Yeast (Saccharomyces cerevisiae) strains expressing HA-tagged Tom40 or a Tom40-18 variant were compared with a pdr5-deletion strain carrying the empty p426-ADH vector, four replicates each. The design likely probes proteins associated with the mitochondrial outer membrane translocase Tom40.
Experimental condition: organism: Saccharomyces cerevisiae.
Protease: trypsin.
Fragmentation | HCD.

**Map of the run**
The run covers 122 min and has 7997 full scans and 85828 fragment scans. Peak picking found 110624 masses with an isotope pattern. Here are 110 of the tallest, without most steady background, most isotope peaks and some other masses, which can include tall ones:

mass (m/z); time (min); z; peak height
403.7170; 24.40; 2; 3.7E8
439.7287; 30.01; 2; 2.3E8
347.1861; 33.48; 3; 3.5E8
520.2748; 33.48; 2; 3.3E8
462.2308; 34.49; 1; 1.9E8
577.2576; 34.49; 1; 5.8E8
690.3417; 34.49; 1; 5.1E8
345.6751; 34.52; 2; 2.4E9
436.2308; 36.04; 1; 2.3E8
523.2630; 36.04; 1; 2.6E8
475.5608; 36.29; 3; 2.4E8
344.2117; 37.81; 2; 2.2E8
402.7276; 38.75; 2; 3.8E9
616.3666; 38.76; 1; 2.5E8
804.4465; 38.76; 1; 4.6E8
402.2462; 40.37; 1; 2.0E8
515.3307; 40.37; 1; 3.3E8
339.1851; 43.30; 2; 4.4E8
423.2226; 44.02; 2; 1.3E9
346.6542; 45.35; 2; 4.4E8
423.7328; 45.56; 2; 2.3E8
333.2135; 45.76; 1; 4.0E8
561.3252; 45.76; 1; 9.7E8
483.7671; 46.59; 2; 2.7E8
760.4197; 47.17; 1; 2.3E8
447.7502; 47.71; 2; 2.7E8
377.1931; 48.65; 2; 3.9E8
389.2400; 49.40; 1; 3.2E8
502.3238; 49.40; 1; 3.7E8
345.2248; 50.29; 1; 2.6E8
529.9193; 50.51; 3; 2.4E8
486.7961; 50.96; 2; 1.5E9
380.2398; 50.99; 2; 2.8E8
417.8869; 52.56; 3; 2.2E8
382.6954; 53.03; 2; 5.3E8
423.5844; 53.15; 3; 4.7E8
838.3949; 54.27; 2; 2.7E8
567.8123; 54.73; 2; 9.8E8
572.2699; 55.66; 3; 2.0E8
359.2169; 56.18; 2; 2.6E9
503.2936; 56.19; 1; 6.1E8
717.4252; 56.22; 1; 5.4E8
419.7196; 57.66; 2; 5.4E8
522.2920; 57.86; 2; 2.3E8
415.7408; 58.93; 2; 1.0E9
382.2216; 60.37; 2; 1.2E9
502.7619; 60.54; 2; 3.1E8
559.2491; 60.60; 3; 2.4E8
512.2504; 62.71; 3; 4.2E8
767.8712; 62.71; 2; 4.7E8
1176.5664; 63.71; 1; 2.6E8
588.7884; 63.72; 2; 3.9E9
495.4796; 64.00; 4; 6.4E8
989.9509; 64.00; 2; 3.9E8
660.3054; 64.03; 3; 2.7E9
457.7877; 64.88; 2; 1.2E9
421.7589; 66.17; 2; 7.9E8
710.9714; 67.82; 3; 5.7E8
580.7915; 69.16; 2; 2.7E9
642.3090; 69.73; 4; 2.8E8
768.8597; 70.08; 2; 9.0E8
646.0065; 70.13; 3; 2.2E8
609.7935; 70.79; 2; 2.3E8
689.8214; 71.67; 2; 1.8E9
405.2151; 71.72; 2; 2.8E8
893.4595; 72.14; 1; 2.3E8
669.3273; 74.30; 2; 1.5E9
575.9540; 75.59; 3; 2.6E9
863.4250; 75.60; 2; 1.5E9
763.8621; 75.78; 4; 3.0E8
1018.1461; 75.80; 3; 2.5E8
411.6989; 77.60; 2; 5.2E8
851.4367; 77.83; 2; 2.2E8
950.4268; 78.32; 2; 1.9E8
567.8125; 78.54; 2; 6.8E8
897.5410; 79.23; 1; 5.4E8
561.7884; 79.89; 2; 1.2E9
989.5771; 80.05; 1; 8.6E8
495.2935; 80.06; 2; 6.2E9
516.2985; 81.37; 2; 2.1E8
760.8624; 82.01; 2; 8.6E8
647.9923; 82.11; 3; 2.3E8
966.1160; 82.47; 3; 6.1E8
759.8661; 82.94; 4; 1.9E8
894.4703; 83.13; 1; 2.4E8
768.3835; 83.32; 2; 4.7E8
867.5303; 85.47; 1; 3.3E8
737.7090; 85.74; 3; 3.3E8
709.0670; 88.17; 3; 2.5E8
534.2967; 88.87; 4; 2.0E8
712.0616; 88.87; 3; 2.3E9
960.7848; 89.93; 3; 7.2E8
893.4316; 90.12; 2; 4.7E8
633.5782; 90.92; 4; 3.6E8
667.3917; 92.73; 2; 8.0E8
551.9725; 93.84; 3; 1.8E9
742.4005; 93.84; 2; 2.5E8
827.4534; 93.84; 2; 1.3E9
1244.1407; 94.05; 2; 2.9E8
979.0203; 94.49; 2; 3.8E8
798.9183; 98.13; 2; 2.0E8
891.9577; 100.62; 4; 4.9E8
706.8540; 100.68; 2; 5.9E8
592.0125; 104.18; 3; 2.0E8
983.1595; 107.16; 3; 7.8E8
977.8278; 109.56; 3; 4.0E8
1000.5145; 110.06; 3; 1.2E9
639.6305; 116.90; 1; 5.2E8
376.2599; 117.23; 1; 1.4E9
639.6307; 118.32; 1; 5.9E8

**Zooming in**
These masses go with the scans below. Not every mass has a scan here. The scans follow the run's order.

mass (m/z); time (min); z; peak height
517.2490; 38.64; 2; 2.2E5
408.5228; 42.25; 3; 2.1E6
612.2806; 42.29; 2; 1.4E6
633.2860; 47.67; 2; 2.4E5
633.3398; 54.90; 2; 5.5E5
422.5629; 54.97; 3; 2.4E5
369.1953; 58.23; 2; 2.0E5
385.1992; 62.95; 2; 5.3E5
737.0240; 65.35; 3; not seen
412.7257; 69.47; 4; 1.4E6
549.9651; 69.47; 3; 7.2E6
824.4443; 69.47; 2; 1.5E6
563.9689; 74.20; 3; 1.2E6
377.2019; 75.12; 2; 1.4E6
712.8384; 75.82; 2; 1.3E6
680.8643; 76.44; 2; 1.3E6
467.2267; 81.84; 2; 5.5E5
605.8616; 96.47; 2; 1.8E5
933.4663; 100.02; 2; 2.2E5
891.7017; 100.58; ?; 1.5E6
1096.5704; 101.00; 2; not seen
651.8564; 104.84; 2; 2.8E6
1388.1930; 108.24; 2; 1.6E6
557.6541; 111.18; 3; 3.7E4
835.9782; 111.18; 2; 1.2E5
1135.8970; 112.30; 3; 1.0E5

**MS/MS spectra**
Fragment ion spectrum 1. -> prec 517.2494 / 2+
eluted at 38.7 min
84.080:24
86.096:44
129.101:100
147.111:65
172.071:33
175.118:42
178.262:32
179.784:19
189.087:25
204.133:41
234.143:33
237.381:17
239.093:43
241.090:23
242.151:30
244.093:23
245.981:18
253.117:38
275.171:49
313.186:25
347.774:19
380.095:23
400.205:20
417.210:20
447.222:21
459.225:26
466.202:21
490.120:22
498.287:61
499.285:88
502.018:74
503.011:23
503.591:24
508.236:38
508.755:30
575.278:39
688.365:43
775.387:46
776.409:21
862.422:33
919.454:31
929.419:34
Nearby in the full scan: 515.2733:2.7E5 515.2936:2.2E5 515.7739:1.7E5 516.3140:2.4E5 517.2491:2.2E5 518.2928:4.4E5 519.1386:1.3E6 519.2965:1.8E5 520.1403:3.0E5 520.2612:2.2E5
Proposed peptides:
1) NGSSLQNADK (confidence 99%)
Interpreted peaks: y1-H2O = 129.10 | y1 = 147.11 | y7 = 775.39 | L/I immonium = 86.10 | y6 = 688.37 | y5 = 575.28 | prec-H2O²⁺ = 508.24 | y8 = 862.42 | b2 = 172.07 | y9 = 919.45 | b5 = 459.23 | K-NH3 immonium = 84.08 | b3-H2O = 241.09 | y4 = 447.22

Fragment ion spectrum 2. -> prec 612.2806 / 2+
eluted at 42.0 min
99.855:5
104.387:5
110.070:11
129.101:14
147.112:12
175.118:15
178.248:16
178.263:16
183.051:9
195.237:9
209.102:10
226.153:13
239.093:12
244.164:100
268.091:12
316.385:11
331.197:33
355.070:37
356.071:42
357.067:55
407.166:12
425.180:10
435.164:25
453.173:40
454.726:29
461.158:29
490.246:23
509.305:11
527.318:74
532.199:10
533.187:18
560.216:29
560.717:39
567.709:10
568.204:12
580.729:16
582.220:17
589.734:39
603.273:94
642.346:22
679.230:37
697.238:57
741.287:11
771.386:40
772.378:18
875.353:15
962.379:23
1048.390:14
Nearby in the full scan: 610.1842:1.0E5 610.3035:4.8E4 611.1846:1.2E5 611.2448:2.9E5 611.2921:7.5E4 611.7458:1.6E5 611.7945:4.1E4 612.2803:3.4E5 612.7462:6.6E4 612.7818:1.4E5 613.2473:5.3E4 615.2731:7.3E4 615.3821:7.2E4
Proposed peptides:
1) EDAHEDPVSPK (confidence 99%)
Interpreted peaks: y2 = 244.16 | prec-H2O²⁺ = 603.27 | y5 = 527.32 | b6 = 697.24 | b4 = 453.17 | y7 = 771.39 | b6-H2O = 679.23 | y3 = 331.20 | y8²⁺ = 454.73 | b4-H2O = 435.16 | b9-H2O = 962.38 | y9²⁺ = 490.25 | y6 = 642.35 | b5 = 582.22 | b8-H2O = 875.35 | y1-H2O = 129.10 | y2-H2O = 226.15 | y1 = 147.11 | y5-H2O = 509.31 | H immonium = 110.07 | int. AH = 209.10 | a4 = 425.18

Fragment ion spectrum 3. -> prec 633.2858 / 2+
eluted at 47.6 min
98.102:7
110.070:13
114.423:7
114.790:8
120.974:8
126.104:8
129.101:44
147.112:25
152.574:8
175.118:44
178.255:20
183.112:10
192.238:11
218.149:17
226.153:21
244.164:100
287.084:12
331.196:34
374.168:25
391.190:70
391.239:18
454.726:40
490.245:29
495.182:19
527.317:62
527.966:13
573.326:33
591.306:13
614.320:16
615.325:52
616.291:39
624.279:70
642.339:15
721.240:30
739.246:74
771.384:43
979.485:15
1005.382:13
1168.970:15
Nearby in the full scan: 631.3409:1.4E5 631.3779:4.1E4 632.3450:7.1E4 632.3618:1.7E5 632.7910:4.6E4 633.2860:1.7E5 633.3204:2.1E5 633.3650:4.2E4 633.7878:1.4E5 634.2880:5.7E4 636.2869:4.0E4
Compared with scan 2, this peptide measures about 42.01 Da heavier. Shared peaks include scan 2's y1, y2, y3, y5, y6, y7, y8²⁺ and y9²⁺. Moved by the same mass: scan 2's b4 to 495.18, b6 to 739.25.
Proposed peptides:
1) [+42.0106]-EDAHEDPVSPK (confidence 85%)
2) another sequence or form (confidence 15%)
Interpreted peaks: y2 = 244.16 | b6 = 739.25 | prec-H2O²⁺ = 624.28 | y5 = 527.32 | y1-H2O = 129.10 | y7 = 771.38 | y8²⁺ = 454.73 | y3 = 331.20 | b6-H2O = 721.24 | y9²⁺ = 490.25 | y1 = 147.11 | y2-H2O = 226.15 | b4 = 495.18 | y6 = 642.34 | y9 = 979.49 | H immonium = 110.07 | b2 = 287.08

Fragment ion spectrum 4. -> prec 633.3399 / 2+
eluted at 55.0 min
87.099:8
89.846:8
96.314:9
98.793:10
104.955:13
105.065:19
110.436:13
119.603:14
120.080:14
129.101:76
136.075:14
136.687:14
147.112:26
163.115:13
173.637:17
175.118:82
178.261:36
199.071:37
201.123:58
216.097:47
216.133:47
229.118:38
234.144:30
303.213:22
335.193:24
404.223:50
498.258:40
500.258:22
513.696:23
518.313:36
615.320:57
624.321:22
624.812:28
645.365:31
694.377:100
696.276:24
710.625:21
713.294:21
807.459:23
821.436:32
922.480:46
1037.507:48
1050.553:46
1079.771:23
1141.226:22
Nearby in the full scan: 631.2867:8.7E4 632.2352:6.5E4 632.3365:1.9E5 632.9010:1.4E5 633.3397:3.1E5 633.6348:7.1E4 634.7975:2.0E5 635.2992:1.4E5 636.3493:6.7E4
Proposed peptides:
1) SKQDIPVYTSK (confidence 99%)
Interpreted peaks: y6 = 694.38 | y1-H2O = 129.10 | b2 = 216.13 | y8 = 922.48 | y9 = 1050.55 | y4 = 498.26 | y2 = 234.14 | y1 = 147.11 | y3 = 335.19 | y7 = 807.46 | Y immonium = 136.08

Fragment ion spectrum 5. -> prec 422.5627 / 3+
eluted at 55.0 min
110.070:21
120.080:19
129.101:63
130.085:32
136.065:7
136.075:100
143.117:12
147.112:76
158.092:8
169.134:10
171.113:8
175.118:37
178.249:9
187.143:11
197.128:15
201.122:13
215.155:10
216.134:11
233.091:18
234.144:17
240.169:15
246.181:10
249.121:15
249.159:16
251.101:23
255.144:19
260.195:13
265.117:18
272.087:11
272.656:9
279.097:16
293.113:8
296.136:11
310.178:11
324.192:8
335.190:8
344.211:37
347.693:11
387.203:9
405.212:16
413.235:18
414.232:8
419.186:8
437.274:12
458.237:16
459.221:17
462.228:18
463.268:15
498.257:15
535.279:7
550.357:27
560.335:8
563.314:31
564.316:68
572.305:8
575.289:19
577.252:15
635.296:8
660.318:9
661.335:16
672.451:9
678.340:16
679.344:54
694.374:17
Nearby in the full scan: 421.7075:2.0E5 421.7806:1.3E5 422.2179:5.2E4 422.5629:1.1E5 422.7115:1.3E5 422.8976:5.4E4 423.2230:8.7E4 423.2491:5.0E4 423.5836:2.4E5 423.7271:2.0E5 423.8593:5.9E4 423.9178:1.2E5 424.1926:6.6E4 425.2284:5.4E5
The same neutral mass as scan 4, at another charge and at about the same time. Recurring here: scan 4's b2, y1, y2, y3, y4 and y6.
Proposed peptides:
1) SKQDIPVYTSK (confidence 99%)
Interpreted peaks: Y immonium = 136.08 | y1 = 147.11 | y1-H2O = 129.10 | y1-NH3 = 130.09 | y2 = 234.14 | y6 = 694.37 | b4 = 459.22 | y4 = 498.26 | b2 = 216.13 | y6²⁺ = 347.69 | y3 = 335.19 | b5 = 572.31

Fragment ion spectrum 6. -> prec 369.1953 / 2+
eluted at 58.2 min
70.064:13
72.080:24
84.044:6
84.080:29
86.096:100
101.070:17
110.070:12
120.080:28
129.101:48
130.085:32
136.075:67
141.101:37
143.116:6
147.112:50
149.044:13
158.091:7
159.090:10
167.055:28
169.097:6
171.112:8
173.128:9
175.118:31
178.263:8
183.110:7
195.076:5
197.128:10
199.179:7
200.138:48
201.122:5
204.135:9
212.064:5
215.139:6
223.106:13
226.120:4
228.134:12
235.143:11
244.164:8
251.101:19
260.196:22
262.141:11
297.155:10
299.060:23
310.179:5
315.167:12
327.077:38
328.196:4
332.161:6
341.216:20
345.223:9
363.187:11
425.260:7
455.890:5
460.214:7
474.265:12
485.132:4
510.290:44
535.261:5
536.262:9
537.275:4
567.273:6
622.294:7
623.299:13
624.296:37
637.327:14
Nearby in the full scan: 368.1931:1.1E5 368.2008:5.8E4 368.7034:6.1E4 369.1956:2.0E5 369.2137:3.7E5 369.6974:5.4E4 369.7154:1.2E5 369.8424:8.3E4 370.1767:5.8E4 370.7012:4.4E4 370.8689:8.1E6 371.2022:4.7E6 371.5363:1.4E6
Proposed peptides:
1) LGGFTDK (confidence 85%)
2) another sequence or form (confidence 15%)
Interpreted peaks: L/I immonium = 86.10 | y1 = 147.11 | y1-H2O = 129.10 | a3 = 200.14 | y6 = 624.30 | y1-NH3 = 130.09 | K-NH3 immonium = 84.08 | F immonium = 120.08 | b3 = 228.13 | y3 = 363.19 | y2 = 262.14 | b2 = 171.11 | a2 = 143.12 | y5 = 567.27

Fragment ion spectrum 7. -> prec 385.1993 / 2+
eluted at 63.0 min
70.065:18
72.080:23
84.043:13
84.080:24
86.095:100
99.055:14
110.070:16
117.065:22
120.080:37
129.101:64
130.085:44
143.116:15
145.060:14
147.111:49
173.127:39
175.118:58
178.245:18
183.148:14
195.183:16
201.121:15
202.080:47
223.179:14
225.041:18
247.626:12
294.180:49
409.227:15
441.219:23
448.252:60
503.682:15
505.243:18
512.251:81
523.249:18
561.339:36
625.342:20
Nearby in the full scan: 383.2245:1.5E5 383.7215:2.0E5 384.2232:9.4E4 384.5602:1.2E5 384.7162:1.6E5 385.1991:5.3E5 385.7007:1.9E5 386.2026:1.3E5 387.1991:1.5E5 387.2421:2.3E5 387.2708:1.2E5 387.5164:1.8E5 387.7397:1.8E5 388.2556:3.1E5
Proposed peptides:
1) GSLAM[+15.9949]FK (confidence 99%)
Interpreted peaks: L/I immonium = 86.10 | y4 = 512.25 | y1-H2O = 129.10 | y4-CH4SO = 448.25 | y2 = 294.18 | y1 = 147.11 | y1-NH3 = 130.09 | int. SL-CO = 173.13 | F immonium = 120.08 | y5-CH4SO = 561.34 | K-NH3 immonium = 84.08 | y3 = 441.22 | a2 = 117.07 | y5 = 625.34 | int. SL = 201.12 | b2 = 145.06

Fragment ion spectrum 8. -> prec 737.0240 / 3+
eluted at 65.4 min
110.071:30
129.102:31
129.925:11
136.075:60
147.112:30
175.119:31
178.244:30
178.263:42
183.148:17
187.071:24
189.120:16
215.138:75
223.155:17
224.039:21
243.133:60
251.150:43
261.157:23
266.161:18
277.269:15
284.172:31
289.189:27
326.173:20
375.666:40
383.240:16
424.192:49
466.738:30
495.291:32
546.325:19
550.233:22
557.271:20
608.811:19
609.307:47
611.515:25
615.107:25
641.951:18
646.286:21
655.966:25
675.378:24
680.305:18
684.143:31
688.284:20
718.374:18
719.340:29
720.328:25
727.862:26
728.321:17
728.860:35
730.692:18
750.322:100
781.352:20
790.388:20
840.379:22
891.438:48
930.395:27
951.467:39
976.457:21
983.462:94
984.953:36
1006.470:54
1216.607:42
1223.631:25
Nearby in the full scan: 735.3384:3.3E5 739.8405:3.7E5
Proposed peptides:
1) IEPPAM[+15.9949]HAEPLDTDESAVAAK picked at isotope +1 (confidence 85%)
2) another sequence or form (confidence 15%)
Interpreted peaks: y19²⁺ = 983.46 | a2 = 215.14 | b2 = 243.13 | y10 = 1006.47 | y9 = 891.44 | y12²⁺ M+1 = 609.31 | y12 = 1216.61 | y19-CH4SO²⁺ = 951.47 | y1-H2O = 129.10 | y1 = 147.11 | H immonium = 110.07 | y3 = 289.19 | y7 = 675.38 | int. PLD = 326.17 | y8 = 790.39 | y12²⁺ = 608.81 | y6 = 546.33 | prec-H2O³⁺ = 730.69

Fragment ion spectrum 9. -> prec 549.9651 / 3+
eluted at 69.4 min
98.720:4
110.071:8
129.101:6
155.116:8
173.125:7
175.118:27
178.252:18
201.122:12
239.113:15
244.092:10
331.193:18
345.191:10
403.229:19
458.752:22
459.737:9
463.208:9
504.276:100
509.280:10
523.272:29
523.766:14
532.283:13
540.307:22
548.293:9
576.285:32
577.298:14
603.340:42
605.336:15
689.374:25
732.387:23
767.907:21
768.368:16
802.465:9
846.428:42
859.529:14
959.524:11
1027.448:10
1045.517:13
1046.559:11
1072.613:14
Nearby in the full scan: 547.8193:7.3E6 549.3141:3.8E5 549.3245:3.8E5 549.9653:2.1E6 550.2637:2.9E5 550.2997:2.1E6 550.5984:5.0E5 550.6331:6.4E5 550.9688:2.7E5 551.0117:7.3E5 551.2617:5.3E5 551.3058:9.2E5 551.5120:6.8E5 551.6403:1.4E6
Proposed peptides:
1) LSTHHILNEVTIDR (confidence 99%)
Interpreted peaks: y4 = 504.28 | y7 = 846.43 | y5 = 603.34 | b5 = 576.29 | b9²⁺ = 523.27 | y1 = 175.12 | b6 = 689.37 | y6 = 732.39 | b8²⁺ = 458.75 | y13²⁺ = 767.91 | y3 = 403.23 | int. TH = 239.11 | y10²⁺ = 605.34 | y9 = 1072.61 | b2 = 201.12 | y8 = 959.52 | b6²⁺ = 345.19 | int. NE = 244.09 | b7 = 802.47 | a5 = 548.29 | H immonium = 110.07

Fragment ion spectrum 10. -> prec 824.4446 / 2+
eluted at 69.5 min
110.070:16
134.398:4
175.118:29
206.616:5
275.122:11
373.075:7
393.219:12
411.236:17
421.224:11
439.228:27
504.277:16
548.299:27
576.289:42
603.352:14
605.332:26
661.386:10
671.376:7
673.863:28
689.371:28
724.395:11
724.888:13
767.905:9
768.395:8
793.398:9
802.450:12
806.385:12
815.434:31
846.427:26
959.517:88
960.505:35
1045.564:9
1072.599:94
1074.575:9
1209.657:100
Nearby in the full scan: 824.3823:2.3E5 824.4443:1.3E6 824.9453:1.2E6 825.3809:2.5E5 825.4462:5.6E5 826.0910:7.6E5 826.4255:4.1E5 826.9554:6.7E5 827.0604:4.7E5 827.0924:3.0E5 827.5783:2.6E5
Same neutral mass as scan 9, at another charge and at about the same time. The peaks in common include scan 9's y1, y4, y5, y7, y8, y9, y10²⁺ and y13²⁺.
Proposed peptides:
1) LSTHHILNEVTIDR (confidence 99%)
Interpreted peaks: y10 = 1209.66 | y9 = 1072.60 | y8 = 959.52 | b5 = 576.29 | prec-H2O²⁺ = 815.43 | y1 = 175.12 | b6 = 689.37 | y11²⁺ = 673.86 | b4 = 439.23 | y7 = 846.43 | y10²⁺ = 605.33 | a4 = 411.24 | H immonium = 110.07 | y4 = 504.28 | y5 = 603.35 | b7 = 802.45 | int. HH = 275.12 | b4-H2O = 421.22 | y12²⁺ = 724.40 | y13²⁺ = 767.91

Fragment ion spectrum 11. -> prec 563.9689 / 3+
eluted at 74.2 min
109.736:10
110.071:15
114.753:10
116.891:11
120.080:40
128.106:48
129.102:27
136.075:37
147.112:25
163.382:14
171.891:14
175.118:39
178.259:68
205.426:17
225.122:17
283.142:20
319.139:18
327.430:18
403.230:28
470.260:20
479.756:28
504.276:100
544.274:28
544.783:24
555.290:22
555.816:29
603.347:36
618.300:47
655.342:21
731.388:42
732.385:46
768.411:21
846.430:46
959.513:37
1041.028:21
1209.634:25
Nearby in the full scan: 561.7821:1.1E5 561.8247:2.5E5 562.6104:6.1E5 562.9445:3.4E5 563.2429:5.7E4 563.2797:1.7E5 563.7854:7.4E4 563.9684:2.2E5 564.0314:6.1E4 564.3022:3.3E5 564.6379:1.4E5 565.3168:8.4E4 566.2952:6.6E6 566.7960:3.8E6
Against scan 10, this peptide measures about 42.01 Da heavier. Shared peaks include that scan's y1, y4, y5, y7 and y8. Shifted by that mass: that scan's b5 to 618.30, b6 to 731.39.
Proposed peptides:
1) [+42.0106]-LSTHHILNEVTIDR (confidence 85%)
2) another sequence or form (confidence 15%)
Interpreted peaks: y4 = 504.28 | a1 = 128.11 | b5 = 618.30 | y7 = 846.43 | y6 = 732.39 | b6 = 731.39 | y1 = 175.12 | y8 = 959.51 | y5 = 603.35 | y3 = 403.23 | b8²⁺ = 479.76 | b9²⁺ = 544.27 | int. ILNE = 470.26 | b2-H2O = 225.12 | H immonium = 110.07

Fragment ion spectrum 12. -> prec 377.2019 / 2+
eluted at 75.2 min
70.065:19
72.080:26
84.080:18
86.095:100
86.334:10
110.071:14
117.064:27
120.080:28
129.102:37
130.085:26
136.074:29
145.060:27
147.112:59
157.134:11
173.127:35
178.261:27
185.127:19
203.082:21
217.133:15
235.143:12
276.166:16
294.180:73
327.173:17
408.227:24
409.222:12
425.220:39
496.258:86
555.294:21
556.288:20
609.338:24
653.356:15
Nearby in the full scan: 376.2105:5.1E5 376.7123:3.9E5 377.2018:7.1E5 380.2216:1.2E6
Compared with scan 7, the neutral mass is about 15.99 Da lighter. Shared peaks include that scan's b2, y1 and y2. Moved by the same mass: that scan's y3 to 425.22, y4 to 496.26, y5 to 609.34.
Proposed peptides:
1) GSLAMFK (confidence 99%)
Interpreted peaks: L/I immonium = 86.10 | y4 = 496.26 | y2 = 294.18 | y1 = 147.11 | y3 = 425.22 | y1-H2O = 129.10 | F immonium = 120.08 | a2 = 117.06 | b2 = 145.06 | y1-NH3 = 130.09 | y5 = 609.34 | int. AM = 203.08 | int. LA = 185.13 | K-NH3 immonium = 84.08 | y2-H2O = 276.17 | int. LA-CO = 157.13

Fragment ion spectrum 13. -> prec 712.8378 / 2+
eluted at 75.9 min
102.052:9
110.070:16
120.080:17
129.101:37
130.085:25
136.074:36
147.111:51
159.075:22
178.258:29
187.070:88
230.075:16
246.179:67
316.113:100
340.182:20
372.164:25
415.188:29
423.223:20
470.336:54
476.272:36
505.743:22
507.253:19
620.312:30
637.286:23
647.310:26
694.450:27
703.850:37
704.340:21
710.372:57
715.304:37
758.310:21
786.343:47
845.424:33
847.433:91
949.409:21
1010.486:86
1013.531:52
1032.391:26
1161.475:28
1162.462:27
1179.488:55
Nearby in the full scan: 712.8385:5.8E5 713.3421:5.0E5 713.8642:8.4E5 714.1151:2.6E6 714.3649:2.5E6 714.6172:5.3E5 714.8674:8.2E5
Proposed peptides:
1) GEEVYHAYTEVK (confidence 99%)
Interpreted peaks: b3 = 316.11 | y7 = 847.43 | b2 = 187.07 | y8 = 1010.49 | y2 = 246.18 | y6 = 710.37 | b10 = 1179.49 | y1 = 147.11 | b7 = 786.34 | y1-H2O = 129.10 | b6 = 715.30 | y4 = 476.27 | Y immonium = 136.07 | b4 = 415.19 | b10-H2O = 1161.48 | y1-NH3 = 130.09 | int. YHA = 372.16 | a2 = 159.08 | y8²⁺ = 505.74 | b8 = 949.41 | H immonium = 110.07

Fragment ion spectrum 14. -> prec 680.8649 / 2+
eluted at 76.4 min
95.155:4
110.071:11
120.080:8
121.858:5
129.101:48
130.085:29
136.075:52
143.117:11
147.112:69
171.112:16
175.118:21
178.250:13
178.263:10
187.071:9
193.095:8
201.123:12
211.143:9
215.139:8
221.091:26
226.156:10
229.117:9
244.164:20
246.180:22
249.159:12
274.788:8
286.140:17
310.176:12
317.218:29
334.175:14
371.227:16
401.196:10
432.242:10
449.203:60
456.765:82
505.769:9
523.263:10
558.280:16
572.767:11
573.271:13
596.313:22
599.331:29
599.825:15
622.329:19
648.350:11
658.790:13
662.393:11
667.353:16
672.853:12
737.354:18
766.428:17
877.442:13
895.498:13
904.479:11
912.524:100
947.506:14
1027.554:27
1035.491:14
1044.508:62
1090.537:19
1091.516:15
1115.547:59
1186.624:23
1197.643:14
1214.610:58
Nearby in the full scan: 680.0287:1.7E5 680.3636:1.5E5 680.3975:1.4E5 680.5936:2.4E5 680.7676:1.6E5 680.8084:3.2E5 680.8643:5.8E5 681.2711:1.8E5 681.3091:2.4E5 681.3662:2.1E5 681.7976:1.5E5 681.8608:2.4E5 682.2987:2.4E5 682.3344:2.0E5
Proposed peptides:
1) YGLDPNRIDAVK (confidence 99%)
Interpreted peaks: y8 = 912.52 | y8²⁺ = 456.77 | y1 = 147.11 | b9 = 1044.51 | b4 = 449.20 | b10 = 1115.55 | b11 = 1214.61 | Y immonium = 136.08 | y1-H2O = 129.10 | y11²⁺ = 599.33 | y3 = 317.22 | y1-NH3 = 130.09 | y9 = 1027.55 | b2 = 221.09 | a11 = 1186.62 | y2 = 246.18 | int. PNRID = 596.31 | int. GLD = 286.14 | b10²⁺ = 558.28 | int. GL = 171.11 | int. PNRIDA = 667.35 | y11 = 1197.64 | b3 = 334.18 | y8-NH3 = 895.50 | int. LD-CO = 201.12 | int. GL-CO = 143.12 | y4 = 432.24 | y9-NH3²⁺ = 505.77 | int. LD = 229.12 | int. DA = 187.07 | a2 = 193.10

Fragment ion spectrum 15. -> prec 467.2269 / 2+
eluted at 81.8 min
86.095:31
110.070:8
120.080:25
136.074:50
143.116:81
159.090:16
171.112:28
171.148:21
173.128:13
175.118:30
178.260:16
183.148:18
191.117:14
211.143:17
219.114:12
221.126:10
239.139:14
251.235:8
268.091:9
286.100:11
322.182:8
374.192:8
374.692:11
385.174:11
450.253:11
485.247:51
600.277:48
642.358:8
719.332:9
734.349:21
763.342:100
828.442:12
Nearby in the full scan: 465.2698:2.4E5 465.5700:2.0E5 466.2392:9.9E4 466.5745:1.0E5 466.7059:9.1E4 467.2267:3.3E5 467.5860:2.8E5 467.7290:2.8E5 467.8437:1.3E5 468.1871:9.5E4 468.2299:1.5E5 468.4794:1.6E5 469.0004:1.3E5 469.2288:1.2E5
Proposed peptides:
1) AVYDYFR (confidence 99%)
Interpreted peaks: y5 = 763.34 | a2 = 143.12 | y3 = 485.25 | Y immonium = 136.07 | y4 = 600.28 | y1 = 175.12 | b2 = 171.11 | F immonium = 120.08 | y2 = 322.18

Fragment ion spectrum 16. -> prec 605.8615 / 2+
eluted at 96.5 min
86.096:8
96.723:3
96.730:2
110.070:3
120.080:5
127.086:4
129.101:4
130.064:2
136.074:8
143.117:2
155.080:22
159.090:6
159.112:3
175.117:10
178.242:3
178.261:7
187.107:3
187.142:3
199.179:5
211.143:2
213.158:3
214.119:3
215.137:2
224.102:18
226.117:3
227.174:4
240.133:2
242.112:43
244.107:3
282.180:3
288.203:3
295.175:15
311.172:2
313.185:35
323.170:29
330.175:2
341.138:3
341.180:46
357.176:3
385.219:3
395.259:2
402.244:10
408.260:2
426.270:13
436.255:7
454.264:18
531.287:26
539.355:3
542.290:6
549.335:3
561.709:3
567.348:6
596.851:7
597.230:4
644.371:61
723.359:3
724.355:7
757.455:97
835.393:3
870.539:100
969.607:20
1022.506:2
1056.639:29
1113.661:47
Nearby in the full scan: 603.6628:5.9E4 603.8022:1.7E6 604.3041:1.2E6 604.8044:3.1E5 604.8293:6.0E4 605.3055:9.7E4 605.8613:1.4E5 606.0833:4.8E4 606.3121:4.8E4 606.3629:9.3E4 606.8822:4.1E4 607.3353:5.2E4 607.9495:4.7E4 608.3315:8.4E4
Proposed peptides:
1) PGSVILLENLR (confidence 99%)
Interpreted peaks: y7 = 870.54 | y6 = 757.46 | y5 = 644.37 | y10 = 1113.66 | b4 = 341.18 | b3 = 242.11 | a4 = 313.19 | b4-H2O = 323.17 | y9 = 1056.64 | y4 = 531.29 | b2 = 155.08 | y8 = 969.61 | b5 = 454.26 | b3-H2O = 224.10 | a5 = 426.27 | y3 = 402.24 | y1 = 175.12 | L/I immonium = 86.10 | b5-H2O = 436.26 | prec-H2O²⁺ = 596.85 | b6 = 567.35 | int. IL-CO = 199.18 | a2 = 127.09 | int. IL = 227.17 | int. VI = 213.16 | int. SV-CO = 159.11 | b6-H2O = 549.34 | a6 = 539.36 | y2 = 288.20 | y3-NH3 = 385.22 | int. LEN = 357.18 | a3 = 214.12 | int. SV = 187.11

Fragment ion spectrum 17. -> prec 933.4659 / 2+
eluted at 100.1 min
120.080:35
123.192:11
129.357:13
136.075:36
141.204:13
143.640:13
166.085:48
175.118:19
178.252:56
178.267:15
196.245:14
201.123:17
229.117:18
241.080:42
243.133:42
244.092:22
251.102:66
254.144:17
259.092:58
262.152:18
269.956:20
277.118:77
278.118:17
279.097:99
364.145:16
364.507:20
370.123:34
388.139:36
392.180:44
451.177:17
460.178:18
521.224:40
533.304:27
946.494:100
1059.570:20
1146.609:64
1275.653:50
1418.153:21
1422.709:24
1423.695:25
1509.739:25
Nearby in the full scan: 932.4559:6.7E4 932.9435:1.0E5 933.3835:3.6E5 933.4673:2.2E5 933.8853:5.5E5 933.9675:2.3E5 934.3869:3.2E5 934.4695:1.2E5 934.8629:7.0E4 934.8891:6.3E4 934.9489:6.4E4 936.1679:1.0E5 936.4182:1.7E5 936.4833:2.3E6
Proposed peptides:
1) IDQSFESLGENLSALSR (confidence 99%)
Interpreted peaks: y9 = 946.49 | y11 = 1146.61 | y12 = 1275.65 | F immonium = 120.08 | y5 = 533.30 | y14 = 1509.74 | y13 = 1422.71 | y10 = 1059.57 | y1 = 175.12 | b2 = 229.12 | y2 = 262.15 | a2 = 201.12

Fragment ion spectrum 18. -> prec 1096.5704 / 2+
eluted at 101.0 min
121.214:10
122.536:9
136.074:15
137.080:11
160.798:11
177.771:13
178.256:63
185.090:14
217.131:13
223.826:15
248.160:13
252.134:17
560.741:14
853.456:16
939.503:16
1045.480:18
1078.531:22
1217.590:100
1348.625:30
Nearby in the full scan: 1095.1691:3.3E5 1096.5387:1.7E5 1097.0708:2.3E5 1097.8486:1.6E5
Proposed peptides: unidentified

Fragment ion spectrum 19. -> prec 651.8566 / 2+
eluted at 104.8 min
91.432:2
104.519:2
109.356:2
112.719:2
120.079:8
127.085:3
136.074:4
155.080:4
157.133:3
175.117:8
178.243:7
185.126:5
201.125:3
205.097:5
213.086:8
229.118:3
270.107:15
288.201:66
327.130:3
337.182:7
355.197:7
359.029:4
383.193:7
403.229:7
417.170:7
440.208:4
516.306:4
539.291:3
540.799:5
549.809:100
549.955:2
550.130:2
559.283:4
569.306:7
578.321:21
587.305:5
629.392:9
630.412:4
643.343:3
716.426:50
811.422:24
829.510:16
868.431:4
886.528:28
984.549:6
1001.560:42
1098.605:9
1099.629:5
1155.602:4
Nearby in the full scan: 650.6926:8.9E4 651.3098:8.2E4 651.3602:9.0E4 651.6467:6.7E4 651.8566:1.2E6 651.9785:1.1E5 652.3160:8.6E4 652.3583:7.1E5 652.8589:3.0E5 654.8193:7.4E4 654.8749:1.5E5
Proposed peptides:
1) FGPN[+0.9840]GISLLDLR (confidence 99%)
Interpreted peaks: y10²⁺ = 549.81 | y2 = 288.20 | y6 = 716.43 | y9 = 1001.56 | y8 = 886.53 | y11²⁺ = 578.32 | y7 = 829.51 | int. GPN[+0.9840] = 270.11 | y10 = 1098.61 | y5 = 629.39 | y1 = 175.12 | F immonium = 120.08 | int. PN[+0.9840] = 213.09 | y3 = 403.23 | int. PN[+0.9840]GI = 383.19 | y11-H2O²⁺ = 569.31 | b4 = 417.17 | y9-NH3 = 984.55 | b2 = 205.10 | y10-H2O²⁺ = 540.80 | y4 = 516.31 | int. GP = 155.08 | int. GPN[+0.9840]G = 327.13 | prec-NH3²⁺ = 643.34 | int. LD = 229.12 | int. GP-CO = 127.09

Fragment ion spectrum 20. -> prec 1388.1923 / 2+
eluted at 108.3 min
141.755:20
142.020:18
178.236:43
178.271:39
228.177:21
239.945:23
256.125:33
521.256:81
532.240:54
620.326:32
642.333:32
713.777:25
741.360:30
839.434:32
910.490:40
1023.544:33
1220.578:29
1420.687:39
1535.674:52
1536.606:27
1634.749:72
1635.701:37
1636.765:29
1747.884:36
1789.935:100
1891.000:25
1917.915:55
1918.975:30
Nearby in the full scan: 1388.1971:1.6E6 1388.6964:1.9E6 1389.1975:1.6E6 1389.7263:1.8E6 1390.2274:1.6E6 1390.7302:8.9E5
Proposed peptides:
1) ATTIDEQVGLIVDSLNDEELVSTADK (confidence 60%)
2) another sequence or form (confidence 40%)
Interpreted peaks: y5 = 521.26 | y15 = 1634.75 | y13 = 1420.69 | y16 = 1747.88 | b3-H2O = 256.13 | y6 = 620.33 | y11 = 1220.58

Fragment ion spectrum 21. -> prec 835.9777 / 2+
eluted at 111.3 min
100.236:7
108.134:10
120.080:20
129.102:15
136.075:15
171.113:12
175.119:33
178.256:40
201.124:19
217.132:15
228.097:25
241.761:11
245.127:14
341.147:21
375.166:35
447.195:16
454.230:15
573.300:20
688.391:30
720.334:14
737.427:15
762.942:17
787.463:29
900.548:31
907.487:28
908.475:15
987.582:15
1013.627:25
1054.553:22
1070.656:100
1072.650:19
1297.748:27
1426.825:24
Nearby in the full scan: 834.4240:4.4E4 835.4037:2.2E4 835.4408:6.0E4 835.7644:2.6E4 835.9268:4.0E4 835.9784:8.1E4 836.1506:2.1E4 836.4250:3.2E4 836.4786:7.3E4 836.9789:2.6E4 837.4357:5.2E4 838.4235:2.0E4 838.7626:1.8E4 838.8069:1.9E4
Proposed peptides:
1) FPENIGLLVAETVLR (confidence 99%)
Interpreted peaks: y10 = 1070.66 | y1 = 175.12 | y8 = 900.55 | y6 = 688.39 | y7 = 787.46 | y9 = 1013.63 | y13 = 1426.83 | F immonium = 120.08 | int. TV = 201.12 | a2 = 217.13 | int. PENI = 454.23 | b2 = 245.13 | int. IG = 171.11

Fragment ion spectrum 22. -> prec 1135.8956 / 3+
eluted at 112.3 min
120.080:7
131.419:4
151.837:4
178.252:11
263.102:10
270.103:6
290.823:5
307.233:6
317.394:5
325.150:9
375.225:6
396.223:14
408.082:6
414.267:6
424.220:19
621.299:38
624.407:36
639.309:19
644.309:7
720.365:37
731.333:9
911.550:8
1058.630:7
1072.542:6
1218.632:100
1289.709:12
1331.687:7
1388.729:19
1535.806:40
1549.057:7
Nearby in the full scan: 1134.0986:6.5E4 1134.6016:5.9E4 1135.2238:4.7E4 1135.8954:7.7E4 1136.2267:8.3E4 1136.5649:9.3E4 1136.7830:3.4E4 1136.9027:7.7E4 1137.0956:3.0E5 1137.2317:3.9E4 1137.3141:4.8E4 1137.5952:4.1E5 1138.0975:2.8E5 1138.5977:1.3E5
Proposed peptides:
1) DFIGFAQETSDGLSEFAISTGSSFSSLPLGPIK (confidence 60%)
2) another sequence or form (confidence 40%)
Interpreted peaks: y6 = 624.41 | y13 = 1289.71 | b2 = 263.10 | y9 = 911.55 | F immonium = 120.08 | y10 = 1058.63 | y4 = 414.27

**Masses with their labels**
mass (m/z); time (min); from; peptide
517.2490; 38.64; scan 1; NGSSLQNADK
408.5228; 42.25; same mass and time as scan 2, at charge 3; EDAHEDPVSPK
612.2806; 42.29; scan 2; EDAHEDPVSPK
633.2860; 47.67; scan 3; [+42.0106]-EDAHEDPVSPK
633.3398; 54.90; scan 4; SKQDIPVYTSK
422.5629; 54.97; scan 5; SKQDIPVYTSK
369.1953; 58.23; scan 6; LGGFTDK
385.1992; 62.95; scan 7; GSLAM[+15.9949]FK
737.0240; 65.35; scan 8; IEPPAM[+15.9949]HAEPLDTDESAVAAK picked at isotope +1
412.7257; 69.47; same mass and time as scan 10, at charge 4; LSTHHILNEVTIDR
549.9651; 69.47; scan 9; LSTHHILNEVTIDR
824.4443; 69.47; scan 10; LSTHHILNEVTIDR
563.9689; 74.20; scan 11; [+42.0106]-LSTHHILNEVTIDR
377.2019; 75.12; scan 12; GSLAMFK
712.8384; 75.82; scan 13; GEEVYHAYTEVK
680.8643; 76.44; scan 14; YGLDPNRIDAVK
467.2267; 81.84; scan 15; AVYDYFR
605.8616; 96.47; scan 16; PGSVILLENLR
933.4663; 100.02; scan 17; IDQSFESLGENLSALSR
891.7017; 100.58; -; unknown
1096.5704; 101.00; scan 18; unknown
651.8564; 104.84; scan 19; FGPN[+0.9840]GISLLDLR
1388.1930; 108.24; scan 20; ATTIDEQVGLIVDSLNDEELVSTADK (uncertain)
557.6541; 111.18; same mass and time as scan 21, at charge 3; FPENIGLLVAETVLR
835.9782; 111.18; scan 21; FPENIGLLVAETVLR
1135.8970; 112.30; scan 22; DFIGFAQETSDGLSEFAISTGSSFSSLPLGPIK (uncertain)